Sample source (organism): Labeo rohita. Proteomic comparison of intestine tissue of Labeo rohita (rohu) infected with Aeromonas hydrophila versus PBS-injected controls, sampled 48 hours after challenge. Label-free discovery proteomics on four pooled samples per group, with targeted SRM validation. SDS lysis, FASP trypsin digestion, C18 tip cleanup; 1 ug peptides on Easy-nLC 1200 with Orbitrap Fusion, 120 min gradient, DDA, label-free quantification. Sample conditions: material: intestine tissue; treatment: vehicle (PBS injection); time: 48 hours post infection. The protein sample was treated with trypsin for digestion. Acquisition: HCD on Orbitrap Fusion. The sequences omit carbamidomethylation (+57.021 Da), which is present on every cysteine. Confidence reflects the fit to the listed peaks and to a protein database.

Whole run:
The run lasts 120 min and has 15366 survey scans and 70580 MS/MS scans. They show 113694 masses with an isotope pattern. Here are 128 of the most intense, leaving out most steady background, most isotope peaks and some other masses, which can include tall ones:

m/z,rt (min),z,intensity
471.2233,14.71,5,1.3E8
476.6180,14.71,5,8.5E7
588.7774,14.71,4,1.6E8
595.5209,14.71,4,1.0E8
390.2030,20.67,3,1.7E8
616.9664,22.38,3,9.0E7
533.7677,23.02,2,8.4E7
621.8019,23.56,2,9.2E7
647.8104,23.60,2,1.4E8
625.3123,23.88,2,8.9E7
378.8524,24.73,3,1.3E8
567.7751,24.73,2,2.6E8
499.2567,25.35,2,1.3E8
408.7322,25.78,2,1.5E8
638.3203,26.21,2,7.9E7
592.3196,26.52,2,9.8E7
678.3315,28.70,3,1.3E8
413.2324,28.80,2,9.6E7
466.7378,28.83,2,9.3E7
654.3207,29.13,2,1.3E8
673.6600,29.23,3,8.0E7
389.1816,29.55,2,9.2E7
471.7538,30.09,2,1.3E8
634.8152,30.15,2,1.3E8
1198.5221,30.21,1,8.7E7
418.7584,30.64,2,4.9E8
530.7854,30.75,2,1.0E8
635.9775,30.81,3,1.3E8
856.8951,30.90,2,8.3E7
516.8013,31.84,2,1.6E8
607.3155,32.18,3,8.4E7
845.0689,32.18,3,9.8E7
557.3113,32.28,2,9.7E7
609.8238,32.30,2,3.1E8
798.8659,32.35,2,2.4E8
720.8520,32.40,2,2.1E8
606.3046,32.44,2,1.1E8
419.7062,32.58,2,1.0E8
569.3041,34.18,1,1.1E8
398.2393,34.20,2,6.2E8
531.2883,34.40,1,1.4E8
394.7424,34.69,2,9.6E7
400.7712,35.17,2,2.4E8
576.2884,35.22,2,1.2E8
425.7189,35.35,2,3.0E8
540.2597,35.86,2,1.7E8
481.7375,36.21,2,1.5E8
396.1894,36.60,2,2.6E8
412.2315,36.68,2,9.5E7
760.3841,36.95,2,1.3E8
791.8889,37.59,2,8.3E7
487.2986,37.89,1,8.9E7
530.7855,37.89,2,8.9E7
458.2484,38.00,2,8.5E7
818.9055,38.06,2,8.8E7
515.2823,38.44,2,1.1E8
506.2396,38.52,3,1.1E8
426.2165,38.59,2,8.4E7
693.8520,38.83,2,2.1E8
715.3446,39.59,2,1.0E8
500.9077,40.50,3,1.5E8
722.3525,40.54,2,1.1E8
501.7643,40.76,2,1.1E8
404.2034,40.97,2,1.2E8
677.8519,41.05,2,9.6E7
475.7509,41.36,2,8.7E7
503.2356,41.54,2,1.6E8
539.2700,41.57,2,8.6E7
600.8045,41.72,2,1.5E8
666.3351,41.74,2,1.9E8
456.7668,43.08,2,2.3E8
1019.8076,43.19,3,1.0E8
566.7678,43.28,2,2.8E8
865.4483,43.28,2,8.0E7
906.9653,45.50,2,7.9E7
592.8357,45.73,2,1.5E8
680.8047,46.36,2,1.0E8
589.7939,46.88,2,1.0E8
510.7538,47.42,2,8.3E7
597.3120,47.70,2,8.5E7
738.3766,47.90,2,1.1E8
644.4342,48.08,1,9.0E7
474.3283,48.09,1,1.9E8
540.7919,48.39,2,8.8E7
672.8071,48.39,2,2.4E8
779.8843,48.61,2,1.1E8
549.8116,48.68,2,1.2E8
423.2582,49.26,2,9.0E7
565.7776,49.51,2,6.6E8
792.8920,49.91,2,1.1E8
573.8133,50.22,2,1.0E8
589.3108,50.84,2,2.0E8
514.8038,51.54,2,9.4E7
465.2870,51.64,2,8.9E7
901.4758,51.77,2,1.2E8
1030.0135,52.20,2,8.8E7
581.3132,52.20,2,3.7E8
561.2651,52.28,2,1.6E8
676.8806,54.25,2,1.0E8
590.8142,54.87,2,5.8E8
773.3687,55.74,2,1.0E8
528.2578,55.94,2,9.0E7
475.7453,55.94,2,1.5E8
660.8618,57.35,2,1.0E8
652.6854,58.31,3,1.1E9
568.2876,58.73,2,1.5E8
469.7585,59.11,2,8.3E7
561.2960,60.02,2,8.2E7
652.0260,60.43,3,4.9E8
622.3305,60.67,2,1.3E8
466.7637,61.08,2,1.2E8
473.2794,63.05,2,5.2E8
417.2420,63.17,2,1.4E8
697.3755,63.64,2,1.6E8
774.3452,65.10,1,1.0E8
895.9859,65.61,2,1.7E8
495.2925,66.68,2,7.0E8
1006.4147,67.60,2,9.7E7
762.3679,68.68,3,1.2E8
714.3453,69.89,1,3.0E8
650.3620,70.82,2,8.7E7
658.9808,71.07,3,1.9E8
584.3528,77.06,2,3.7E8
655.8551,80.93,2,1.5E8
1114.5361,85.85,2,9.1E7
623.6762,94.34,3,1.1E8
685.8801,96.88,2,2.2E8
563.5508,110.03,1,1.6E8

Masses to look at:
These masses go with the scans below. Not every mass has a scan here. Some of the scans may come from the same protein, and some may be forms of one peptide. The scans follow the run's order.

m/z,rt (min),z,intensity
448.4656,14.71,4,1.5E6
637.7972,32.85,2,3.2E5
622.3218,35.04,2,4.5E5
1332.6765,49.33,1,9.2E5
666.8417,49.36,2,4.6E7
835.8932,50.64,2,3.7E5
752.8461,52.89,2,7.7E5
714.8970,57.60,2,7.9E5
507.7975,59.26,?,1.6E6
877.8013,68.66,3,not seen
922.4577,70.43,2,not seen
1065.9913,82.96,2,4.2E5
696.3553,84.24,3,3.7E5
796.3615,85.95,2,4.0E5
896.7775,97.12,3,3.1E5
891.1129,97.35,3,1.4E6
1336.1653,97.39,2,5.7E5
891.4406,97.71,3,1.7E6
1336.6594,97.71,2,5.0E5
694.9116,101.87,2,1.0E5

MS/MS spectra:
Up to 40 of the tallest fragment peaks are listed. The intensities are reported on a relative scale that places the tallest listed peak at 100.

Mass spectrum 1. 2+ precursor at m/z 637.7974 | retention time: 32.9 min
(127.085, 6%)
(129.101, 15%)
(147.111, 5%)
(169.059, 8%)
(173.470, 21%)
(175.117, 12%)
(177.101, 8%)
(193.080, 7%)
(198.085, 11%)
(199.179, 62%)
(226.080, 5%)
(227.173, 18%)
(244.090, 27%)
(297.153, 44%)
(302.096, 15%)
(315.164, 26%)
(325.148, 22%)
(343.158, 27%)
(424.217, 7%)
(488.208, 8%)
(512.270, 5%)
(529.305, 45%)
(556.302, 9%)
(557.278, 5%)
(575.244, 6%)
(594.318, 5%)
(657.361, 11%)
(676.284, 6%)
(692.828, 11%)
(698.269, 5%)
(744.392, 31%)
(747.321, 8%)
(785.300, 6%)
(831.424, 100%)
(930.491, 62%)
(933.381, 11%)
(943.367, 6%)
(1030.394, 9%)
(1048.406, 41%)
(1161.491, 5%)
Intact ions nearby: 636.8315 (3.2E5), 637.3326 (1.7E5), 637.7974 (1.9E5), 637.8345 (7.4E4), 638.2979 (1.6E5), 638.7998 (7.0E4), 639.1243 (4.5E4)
Peak annotations: y2 +SS (193.080), y5 +HSA (488.208), y7 +TS (676.284), y8 +A (747.321), y10 +GE (933.381), y11 +D (1048.406), y12 +L (1161.491), b2 +LL (227.173), y11-H2O (1030.394), a2 (199.179), int(DGE) (302.096)
Rank 1: LLDGEATSHSASS - very high, 99%

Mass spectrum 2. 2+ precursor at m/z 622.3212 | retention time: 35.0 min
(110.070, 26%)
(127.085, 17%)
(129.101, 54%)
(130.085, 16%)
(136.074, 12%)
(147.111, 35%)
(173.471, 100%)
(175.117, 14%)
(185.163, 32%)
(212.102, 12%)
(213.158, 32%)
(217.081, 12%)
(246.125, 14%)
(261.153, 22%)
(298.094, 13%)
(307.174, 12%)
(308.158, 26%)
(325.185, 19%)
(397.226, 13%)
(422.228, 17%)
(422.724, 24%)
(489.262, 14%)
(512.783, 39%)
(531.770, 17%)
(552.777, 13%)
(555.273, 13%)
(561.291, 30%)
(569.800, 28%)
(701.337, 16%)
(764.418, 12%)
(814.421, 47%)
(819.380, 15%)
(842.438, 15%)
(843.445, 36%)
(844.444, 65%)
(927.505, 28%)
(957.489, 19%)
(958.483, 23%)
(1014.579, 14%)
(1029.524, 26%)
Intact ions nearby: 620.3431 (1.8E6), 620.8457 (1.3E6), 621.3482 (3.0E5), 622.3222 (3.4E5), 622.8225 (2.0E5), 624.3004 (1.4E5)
Peak annotations: none
Rank 1: unidentified

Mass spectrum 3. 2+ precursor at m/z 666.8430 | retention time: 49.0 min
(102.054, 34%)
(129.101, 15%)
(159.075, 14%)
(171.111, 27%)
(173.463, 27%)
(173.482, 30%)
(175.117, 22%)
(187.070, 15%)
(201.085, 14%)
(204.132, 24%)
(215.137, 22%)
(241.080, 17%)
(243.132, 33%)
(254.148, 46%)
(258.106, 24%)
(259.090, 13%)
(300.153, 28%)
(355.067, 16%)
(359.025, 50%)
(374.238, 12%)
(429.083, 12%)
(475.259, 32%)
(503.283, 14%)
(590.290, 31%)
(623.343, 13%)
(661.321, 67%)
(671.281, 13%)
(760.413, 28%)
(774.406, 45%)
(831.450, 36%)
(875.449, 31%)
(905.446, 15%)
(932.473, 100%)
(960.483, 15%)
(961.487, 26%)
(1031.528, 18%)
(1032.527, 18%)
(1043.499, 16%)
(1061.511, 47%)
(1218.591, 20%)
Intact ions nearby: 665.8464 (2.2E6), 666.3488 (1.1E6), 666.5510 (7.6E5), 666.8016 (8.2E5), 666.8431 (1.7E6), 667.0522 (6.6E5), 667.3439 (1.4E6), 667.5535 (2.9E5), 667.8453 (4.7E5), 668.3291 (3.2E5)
Peak annotations: y1 +R (175.117), y4 +TQA (475.259), y5 +D (590.290), y6 +A (661.321), y7 +L (774.406), y8 +T (875.449), y9 +G (932.473), y10 +E (1061.511), b2 +AS (159.075), y10-H2O (1043.499), b3-H2O (254.148), int(EG) (187.070), int(TL) (215.137), int(LE) (243.132), E immonium (102.054)
Rank 1: ASLEGTLADTQAR - very high, 99%
Likely interfering peptide: IGEAEAGSIEAVGK, 2+, precursor 665.85. Ions: b2 (171.111), y2 (204.132), b3 (300.153), y4 (374.238), y8 (760.413), y9 (831.450), y11 (1031.528)

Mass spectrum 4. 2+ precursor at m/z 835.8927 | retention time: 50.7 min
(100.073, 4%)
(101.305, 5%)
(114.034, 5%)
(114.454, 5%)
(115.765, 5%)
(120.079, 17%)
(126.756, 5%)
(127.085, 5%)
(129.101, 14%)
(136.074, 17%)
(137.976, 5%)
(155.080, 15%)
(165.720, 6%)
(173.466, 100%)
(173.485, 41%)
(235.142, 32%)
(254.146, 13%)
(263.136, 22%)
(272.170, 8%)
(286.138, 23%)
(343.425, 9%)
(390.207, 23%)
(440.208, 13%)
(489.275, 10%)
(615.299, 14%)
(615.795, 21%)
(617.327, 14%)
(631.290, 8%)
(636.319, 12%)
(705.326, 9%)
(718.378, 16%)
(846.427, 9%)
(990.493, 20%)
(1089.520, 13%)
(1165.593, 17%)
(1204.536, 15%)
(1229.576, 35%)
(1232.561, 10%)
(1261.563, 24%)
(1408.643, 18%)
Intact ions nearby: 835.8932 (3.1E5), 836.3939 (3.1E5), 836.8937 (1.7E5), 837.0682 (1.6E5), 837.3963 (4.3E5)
Peak annotations: y3 +SQR (390.207), y4 +V (489.275), y6 +GA (617.327), y7 +T (718.378), y8 +Q (846.427), y11 +GGE (1089.520), y12 +N(deam) (1204.536), y13 +G (1261.563), y13(2+) (631.290), y14 +F (1408.643), b2 +VY (263.136), a2 (235.142), F immonium (120.079), Y immonium (136.074)
Rank 1: VYFGN(deam)GGEQTGAVSQR - very high, 99%

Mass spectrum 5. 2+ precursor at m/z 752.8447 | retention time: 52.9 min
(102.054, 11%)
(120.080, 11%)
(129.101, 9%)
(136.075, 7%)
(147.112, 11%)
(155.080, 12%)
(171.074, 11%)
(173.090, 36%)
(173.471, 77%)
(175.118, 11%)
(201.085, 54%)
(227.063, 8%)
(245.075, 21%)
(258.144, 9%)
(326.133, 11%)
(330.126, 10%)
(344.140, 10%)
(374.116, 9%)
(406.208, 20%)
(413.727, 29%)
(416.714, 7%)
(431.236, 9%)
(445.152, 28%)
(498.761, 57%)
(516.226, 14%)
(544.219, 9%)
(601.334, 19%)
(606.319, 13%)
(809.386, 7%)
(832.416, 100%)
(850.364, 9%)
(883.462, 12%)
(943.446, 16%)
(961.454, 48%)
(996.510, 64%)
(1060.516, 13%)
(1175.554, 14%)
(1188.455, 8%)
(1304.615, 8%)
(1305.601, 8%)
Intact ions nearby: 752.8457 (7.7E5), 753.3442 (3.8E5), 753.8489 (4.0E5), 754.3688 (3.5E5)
Peak annotations: y1 +K (147.112), y3 +MQ (406.208), y5 +SI (606.319), y7 +PE (832.416), y7(2+) (416.714), y8 +E (961.454), y9 +V (1060.516), y10 +D (1175.554), b2 +AE (201.085), b3 +E (330.126), b4 +D (445.152), b5 +V (544.219), y1-H2O (129.101), y2-NH3 (258.144), y8-H2O (943.446), a2 (173.090), a5 (516.226), int(ED-H2O) (227.063), int(ED) (245.075), int(EDV-H2O) (326.133), int(EDV) (344.140), int(EED) (374.116), E immonium (102.054)
Rank 1: AEEDVEPESIMQK - very high, 99%

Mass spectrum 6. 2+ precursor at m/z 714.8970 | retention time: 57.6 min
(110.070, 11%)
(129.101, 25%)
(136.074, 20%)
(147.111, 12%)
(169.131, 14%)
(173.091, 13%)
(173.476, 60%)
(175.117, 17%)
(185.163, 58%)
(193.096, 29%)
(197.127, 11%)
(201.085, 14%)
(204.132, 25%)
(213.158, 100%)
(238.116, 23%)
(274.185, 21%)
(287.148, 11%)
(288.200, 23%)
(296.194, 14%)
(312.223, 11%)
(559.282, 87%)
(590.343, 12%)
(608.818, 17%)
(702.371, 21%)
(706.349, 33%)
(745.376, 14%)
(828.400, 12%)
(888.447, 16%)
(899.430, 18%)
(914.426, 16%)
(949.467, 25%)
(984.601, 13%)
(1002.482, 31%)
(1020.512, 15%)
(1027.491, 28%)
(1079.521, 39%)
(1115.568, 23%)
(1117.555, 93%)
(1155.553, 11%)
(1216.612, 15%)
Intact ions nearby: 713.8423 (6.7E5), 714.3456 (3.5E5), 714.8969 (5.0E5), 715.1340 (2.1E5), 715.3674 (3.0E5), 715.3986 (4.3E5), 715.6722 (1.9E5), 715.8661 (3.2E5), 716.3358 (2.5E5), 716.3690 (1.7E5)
Peak annotations: y1 +K (147.111), y2 +G (204.132), y9 (949.467), y10 +A (1020.512), y11 +P (1117.555), y11(2+) (559.282), y12 +V (1216.612), y12(2+) (608.818), b2 +IV (213.158), b3 +V (312.223), y1-H2O (129.101), y10-H2O (1002.482), a2 (185.163), int(VP-CO) (169.131), int(VP) (197.127), int(VVP) (296.194)
Rank 1: IVVPASQCGSLIGK - high, 85%

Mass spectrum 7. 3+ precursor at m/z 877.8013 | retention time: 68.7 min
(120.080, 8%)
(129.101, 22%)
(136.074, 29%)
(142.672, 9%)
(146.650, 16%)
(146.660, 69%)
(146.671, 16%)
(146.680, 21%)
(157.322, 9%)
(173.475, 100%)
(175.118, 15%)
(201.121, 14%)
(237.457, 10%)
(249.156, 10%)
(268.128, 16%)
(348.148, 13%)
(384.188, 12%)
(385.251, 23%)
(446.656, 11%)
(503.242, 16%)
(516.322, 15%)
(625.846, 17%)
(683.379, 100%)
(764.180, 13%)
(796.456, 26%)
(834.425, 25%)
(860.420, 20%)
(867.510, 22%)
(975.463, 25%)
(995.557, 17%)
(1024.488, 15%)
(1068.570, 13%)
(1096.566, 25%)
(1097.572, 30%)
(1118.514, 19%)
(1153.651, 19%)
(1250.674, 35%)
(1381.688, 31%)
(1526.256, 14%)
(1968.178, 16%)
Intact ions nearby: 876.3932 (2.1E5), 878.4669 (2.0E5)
Peak annotations: y1 +R (175.118), y3 +PL (385.251), y6 +PSN (683.379), y7 +L (796.456), y8 +A (867.510), y9 +Q (995.557), y11 +SA (1153.651), y12 +P (1250.674), y12(2+) (625.846), b4 (516.322), b9 (1096.566), b12 +PST (1381.688), a9 (1068.570), int(PSAQ) (384.188), F immonium (120.080), b9 M+1 (1097.572)
Rank 1: VLFRPPEQEPSTPSAQALPSNPLR - high, 90%

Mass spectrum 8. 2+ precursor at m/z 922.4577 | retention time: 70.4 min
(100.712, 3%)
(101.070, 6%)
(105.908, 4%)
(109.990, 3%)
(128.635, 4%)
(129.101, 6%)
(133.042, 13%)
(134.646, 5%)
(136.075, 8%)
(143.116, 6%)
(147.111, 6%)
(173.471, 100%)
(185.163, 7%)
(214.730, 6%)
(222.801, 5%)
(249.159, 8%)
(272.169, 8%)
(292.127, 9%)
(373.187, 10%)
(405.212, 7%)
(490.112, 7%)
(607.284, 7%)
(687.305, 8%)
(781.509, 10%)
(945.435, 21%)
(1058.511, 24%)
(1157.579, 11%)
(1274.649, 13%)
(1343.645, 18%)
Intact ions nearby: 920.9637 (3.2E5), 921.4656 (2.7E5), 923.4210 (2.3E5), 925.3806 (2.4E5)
Peak annotations: y2 +PR (272.169), y8 (945.435), y9 +L (1058.511), y10 +V (1157.579), y12 +GE (1343.645), b3 +VLC (373.187), b6 +QGE (687.305), a2 (185.163), Q immonium (101.070), C(cam) immonium (133.042)
Rank 1: VLCQGEVLCDGVELPR - high, 90%

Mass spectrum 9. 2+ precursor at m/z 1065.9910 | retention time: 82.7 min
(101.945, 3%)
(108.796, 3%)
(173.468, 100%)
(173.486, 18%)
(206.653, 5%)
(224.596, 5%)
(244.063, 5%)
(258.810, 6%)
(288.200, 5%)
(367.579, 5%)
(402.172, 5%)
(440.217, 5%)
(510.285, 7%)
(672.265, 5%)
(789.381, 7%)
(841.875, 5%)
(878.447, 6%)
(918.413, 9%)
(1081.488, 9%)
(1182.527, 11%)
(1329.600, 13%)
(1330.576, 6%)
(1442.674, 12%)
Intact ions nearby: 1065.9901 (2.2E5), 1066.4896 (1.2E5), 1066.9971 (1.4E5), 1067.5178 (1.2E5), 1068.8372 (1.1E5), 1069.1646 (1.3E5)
Peak annotations: y2 +IR (288.200), y7 (789.381), y8 +E (918.413), y9 +Y (1081.488), y10 +T (1182.527), y11 +F (1329.600), y12 +L (1442.674), y14-NH3(2+) (841.875), b6-NH3 (672.265), int(TNW) (402.172)
Rank 1: SETNWALFTYEGNTNDIR - high, 90%

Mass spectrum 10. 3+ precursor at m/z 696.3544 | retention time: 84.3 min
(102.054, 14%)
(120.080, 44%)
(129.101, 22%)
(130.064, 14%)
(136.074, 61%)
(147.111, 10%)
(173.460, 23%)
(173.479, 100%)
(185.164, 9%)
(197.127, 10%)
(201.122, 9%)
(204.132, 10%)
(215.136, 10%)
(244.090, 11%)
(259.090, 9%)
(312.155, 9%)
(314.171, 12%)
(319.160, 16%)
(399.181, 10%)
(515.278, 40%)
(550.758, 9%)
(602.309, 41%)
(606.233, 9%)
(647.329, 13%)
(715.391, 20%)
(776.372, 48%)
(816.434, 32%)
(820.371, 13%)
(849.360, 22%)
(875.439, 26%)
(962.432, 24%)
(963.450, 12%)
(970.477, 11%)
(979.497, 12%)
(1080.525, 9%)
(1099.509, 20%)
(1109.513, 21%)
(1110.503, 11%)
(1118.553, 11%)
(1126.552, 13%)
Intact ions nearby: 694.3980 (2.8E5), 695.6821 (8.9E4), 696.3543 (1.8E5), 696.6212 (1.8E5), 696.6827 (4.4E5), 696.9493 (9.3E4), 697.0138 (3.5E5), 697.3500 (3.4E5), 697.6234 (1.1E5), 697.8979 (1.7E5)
Peak annotations: y1 +K (147.111), y2 +G (204.132), y6 (647.329), y7 +E (776.372), y8 +V (875.439), b3 +LAE (314.171), b10 (970.477), b11 +E (1099.509), y1-H2O (129.101), E immonium (102.054)
Rank 1: LAEKGDGGLEELVEELNSGK - high, 90%

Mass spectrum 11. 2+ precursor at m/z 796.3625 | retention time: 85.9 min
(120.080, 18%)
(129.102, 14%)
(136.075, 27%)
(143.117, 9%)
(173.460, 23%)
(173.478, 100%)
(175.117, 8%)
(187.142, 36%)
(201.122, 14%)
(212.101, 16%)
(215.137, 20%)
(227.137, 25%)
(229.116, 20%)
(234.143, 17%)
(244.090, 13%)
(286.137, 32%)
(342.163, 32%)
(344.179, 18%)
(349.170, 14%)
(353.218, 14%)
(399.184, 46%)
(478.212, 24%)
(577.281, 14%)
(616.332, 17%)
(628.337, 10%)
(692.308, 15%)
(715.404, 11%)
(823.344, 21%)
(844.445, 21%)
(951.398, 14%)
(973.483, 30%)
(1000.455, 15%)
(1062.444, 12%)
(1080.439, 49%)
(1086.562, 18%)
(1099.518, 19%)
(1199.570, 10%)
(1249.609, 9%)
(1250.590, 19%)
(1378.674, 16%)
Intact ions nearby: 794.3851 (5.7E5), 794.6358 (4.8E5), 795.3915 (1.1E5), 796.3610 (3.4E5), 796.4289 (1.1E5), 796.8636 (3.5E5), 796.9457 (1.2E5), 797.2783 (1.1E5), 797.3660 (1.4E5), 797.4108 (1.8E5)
Peak annotations: y2 +SK (234.143), y3 +D (349.170), y4 +E (478.212), y5 +V (577.281), y6 +D (692.308), y7 +M (823.344), y8 +Q (951.398), y9 +E (1080.439), b2 +(ac)-AL (227.137), b3 +D (342.163), b4 +G (399.184), y1-H2O (129.102), y9-H2O (1062.444), int(LDG) (286.137)
Rank 1: (ac)-ALDGIEQMDVEDSK - very high, 99%

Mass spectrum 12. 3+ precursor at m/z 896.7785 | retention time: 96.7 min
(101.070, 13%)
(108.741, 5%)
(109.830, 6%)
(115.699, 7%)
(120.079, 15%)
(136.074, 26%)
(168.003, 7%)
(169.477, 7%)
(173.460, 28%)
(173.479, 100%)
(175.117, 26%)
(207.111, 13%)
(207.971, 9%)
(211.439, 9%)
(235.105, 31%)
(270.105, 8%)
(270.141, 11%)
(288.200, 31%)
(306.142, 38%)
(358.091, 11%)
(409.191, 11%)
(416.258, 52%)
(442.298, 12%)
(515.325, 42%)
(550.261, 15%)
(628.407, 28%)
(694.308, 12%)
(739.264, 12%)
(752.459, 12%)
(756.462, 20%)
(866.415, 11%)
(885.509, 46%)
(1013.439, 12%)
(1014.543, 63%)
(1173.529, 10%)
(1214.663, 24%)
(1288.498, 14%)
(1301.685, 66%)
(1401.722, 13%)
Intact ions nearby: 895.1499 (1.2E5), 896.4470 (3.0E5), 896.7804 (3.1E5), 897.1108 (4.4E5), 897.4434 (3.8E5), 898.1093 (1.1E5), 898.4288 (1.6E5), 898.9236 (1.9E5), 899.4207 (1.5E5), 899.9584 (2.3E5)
Peak annotations: y1 +R (175.117), y2 +L (288.200), y3 +Q (416.258), y4 +V (515.325), y5 +L (628.407), y6 +Q (756.462), y7 +E (885.509), y8 +E (1014.543), y10 +SL (1214.663), y11 +S (1301.685), b2 +YA (235.105), b3 +A (306.142), b5 +ML (550.261), a2 (207.111), Q immonium (101.070), Y immonium (136.074)
Rank 1: YAAMLNGYQM(ox)QVSSLEEQLVQLR at M+1 - high, 85%; else YAAMLN(deam)GYQM(ox)QVSSLEEQLVQLR - very low, 10%

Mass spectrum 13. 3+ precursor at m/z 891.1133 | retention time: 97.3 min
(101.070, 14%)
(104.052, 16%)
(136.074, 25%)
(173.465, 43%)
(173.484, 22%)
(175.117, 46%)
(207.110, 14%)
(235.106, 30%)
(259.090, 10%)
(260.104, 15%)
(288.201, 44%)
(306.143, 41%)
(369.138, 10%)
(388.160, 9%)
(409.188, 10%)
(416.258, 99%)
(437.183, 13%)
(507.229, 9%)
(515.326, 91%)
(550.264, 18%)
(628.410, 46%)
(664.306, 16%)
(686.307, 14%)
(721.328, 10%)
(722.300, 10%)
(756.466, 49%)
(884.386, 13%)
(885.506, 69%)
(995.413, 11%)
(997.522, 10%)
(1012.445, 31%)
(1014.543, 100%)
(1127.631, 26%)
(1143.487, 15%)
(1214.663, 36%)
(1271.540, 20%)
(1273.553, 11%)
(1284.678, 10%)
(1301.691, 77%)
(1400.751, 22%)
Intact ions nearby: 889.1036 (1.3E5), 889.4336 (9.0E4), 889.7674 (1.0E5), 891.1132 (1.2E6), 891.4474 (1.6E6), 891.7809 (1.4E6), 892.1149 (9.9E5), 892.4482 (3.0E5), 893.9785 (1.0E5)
Peak annotations: y1 +R (175.117), y2 +L (288.201), y3 +Q (416.258), y4 +V (515.326), y5 +L (628.410), y6 +Q (756.466), y7 +E (885.506), y8 +E (1014.543), y9 +L (1127.631), y10 +S (1214.663), y11 +S (1301.691), y12 +V (1400.751), b2 +YA (235.106), b3 +A (306.143), b4 +M (437.183), b5 +L (550.264), b6 +N (664.306), b7 +G (721.328), b8 +Y (884.386), b9 +Q (1012.445), b10 +M (1143.487), b11 +Q (1271.540), y8-NH3 (997.522), y11-NH3 (1284.678), b9-NH3 (995.413), a2 (207.110), a4 (409.188), int(EE) (259.090), int(QM) (260.104), int(QMQ) (388.160), Q immonium (101.070), M immonium (104.052), Y immonium (136.074)
Rank 1: YAAMLNGYQMQVSSLEEQLVQLR - very high, 99%

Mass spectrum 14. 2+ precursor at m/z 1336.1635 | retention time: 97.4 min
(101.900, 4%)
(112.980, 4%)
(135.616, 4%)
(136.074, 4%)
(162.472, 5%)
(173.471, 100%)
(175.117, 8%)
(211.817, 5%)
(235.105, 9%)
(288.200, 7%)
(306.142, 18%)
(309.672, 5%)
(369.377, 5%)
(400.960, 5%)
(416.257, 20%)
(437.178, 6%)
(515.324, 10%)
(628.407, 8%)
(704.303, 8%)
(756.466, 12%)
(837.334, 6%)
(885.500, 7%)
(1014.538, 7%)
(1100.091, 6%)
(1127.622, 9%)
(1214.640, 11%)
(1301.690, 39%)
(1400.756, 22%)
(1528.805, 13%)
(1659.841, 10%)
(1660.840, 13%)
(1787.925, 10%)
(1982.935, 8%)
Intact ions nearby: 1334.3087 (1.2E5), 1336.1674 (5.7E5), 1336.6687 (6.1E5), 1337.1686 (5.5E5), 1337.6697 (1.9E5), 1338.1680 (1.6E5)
Same neutral mass as scan 13, in a different charge state and at about the same time. The peaks in common include scan 13's y4, y5, y6, y7, y8, y9, y11 and y12.
Peak annotations: y1 +R (175.117), y2 +L (288.200), y3 +Q (416.257), y4 +V (515.324), y5 +L (628.407), y6 +Q (756.466), y7 +E (885.500), y8 +E (1014.538), y9 +L (1127.622), y11 +SS (1301.690), y12 +V (1400.756), y13 +Q (1528.805), y14 +M (1659.841), y15 +Q (1787.925), b2 +YA (235.105), b3 +A (306.142), b4 +M (437.178), b7-NH3 (704.303), Y immonium (136.074), y14 M+1 (1660.840)
Rank 1: YAAMLNGYQMQVSSLEEQLVQLR - very high, 99%

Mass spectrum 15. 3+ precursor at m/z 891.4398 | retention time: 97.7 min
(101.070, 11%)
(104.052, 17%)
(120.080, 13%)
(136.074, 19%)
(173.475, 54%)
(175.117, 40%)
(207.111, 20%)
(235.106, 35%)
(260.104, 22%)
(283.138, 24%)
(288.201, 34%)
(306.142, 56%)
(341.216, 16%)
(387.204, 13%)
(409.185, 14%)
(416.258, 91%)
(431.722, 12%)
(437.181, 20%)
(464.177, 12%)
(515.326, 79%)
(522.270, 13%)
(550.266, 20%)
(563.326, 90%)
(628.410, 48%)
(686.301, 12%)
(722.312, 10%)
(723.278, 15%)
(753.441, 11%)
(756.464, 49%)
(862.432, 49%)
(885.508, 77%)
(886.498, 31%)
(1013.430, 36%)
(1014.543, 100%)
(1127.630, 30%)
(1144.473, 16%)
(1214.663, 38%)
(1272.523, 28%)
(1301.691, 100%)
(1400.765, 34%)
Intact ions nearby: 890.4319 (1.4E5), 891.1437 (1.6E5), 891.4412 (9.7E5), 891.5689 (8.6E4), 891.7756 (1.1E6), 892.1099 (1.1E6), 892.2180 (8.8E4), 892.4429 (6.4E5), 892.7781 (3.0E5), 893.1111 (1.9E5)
Against scan 13, the neutral mass is about 0.98 Da heavier. Recurring here: that scan's y5, y6, y7, y8, y9, y10, y11 and y12. Shifted by that mass: scan 13's b7 to 722.312, b9 to 1013.430, b10 to 1144.473, b11 to 1272.523.
Peak annotations: y1 +R (175.117), y2 +L (288.201), y3 +Q (416.258), y4 +V (515.326), y5 +L (628.410), y6 +Q (756.464), y7 +E (885.508), y8 +E (1014.543), y9 +L (1127.630), y10 +S (1214.663), y11 +S (1301.691), y12 +V (1400.765), b2 +YA (235.106), b3 +A (306.142), b4 +M (437.181), b5 +L (550.266), b7 +N(deam)G (722.312), b9 +YQ (1013.430), b10 +M (1144.473), b11 +Q (1272.523), a2 (207.111), a4 (409.185), a5 (522.270), int(QM) (260.104), int(QLV) (341.216), int(AAML) (387.204), int(N(deam)GYQ) (464.177), Q immonium (101.070), M immonium (104.052), Y immonium (136.074)
Rank 1: YAAMLN(deam)GYQMQVSSLEEQLVQLR - high, 95%

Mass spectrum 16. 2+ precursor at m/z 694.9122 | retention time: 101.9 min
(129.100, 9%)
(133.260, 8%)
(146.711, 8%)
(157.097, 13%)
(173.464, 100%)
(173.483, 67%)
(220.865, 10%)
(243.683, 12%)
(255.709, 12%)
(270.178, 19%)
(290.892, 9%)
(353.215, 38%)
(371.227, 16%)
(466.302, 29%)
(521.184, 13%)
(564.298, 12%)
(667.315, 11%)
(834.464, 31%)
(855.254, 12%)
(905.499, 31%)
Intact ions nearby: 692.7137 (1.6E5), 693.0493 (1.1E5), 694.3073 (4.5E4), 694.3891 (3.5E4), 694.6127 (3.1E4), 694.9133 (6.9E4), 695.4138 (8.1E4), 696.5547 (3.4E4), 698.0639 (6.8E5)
Peak annotations: y8 (834.464), y9 +A (905.499), b1 +(carb)-I (157.097), b2 +I (270.178), b3 +T (371.227), b3-H2O (353.215), b4-H2O (466.302), a1 (129.100)
Rank 1: (carb)-IITLAGPTTAIFK - low, 40%

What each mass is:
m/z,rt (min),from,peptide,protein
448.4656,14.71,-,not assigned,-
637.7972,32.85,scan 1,LLDGEATSHSASS,Type I cytoskeletal 13-like protein (A0A498LA53)
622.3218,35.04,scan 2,not assigned,-
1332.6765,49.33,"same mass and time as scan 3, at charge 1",ASLEGTLADTQAR,Type I cytoskeletal 13-like protein (A0A498LA53)
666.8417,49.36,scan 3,ASLEGTLADTQAR,Type I cytoskeletal 13-like protein (A0A498LA53)
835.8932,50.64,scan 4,VYFGN(deam)GGEQTGAVSQR,Golgin subfamily A member 4-like isoform X4 (A0A498LMS0)
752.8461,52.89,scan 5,AEEDVEPESIMQK,Drebrin-like protein (A0ABQ8MEM0)
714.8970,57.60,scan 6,IVVPASQCGSLIGK,Poly(RC)-binding 2 (A0A498LAX0)
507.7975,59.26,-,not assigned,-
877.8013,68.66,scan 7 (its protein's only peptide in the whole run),VLFRPPEQEPSTPSAQALPSNPLR,Membrane magnesium transporter (A0ABQ8M1N7) (rests on one peptide)
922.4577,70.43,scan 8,VLCQGEVLCDGVELPR,BolA-like protein 3 (A0A498MCU0)
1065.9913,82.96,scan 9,SETNWALFTYEGNTNDIR,Drebrin-like protein (A0ABQ8MEM0)
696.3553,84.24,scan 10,LAEKGDGGLEELVEELNSGK,Drebrin-like protein (A0ABQ8MEM0)
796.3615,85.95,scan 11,(ac)-ALDGIEQMDVEDSK,26S proteasome regulatory subunit 8 (A0ABQ8M729)
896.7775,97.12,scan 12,YAAMLNGYQM(ox)QVSSLEEQLVQLR at M+1,Type I cytoskeletal 13-like protein (A0A498LA53)
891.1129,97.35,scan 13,YAAMLNGYQMQVSSLEEQLVQLR,Type I cytoskeletal 13-like protein (A0A498LA53)
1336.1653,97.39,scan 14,YAAMLNGYQMQVSSLEEQLVQLR,Type I cytoskeletal 13-like protein (A0A498LA53)
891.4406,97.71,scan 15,YAAMLN(deam)GYQMQVSSLEEQLVQLR,Type I cytoskeletal 13-like protein (A0A498LA53)
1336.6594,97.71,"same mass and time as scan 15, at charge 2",YAAMLN(deam)GYQMQVSSLEEQLVQLR,Type I cytoskeletal 13-like protein (A0A498LA53)
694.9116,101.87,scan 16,(carb)-IITLAGPTTAIFK (only a guess),"Poly(RC)-binding 2 (A0A498LAX0), if the peptide is right"

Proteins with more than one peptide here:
- Scans 1, 3, 12, 13, 14 and 15: 3 peptides of Type I cytoskeletal 13-like protein (ROHU_035635, A0A498LA53). These scans cover residues 319-354 and 384-396 of its 434 residues.
- Scans 5, 9 and 10: 3 peptides of Drebrin-like protein (H4Q32_006931, A0ABQ8MEM0). These scans cover residues 24-61 and 119-131 of its 525 residues.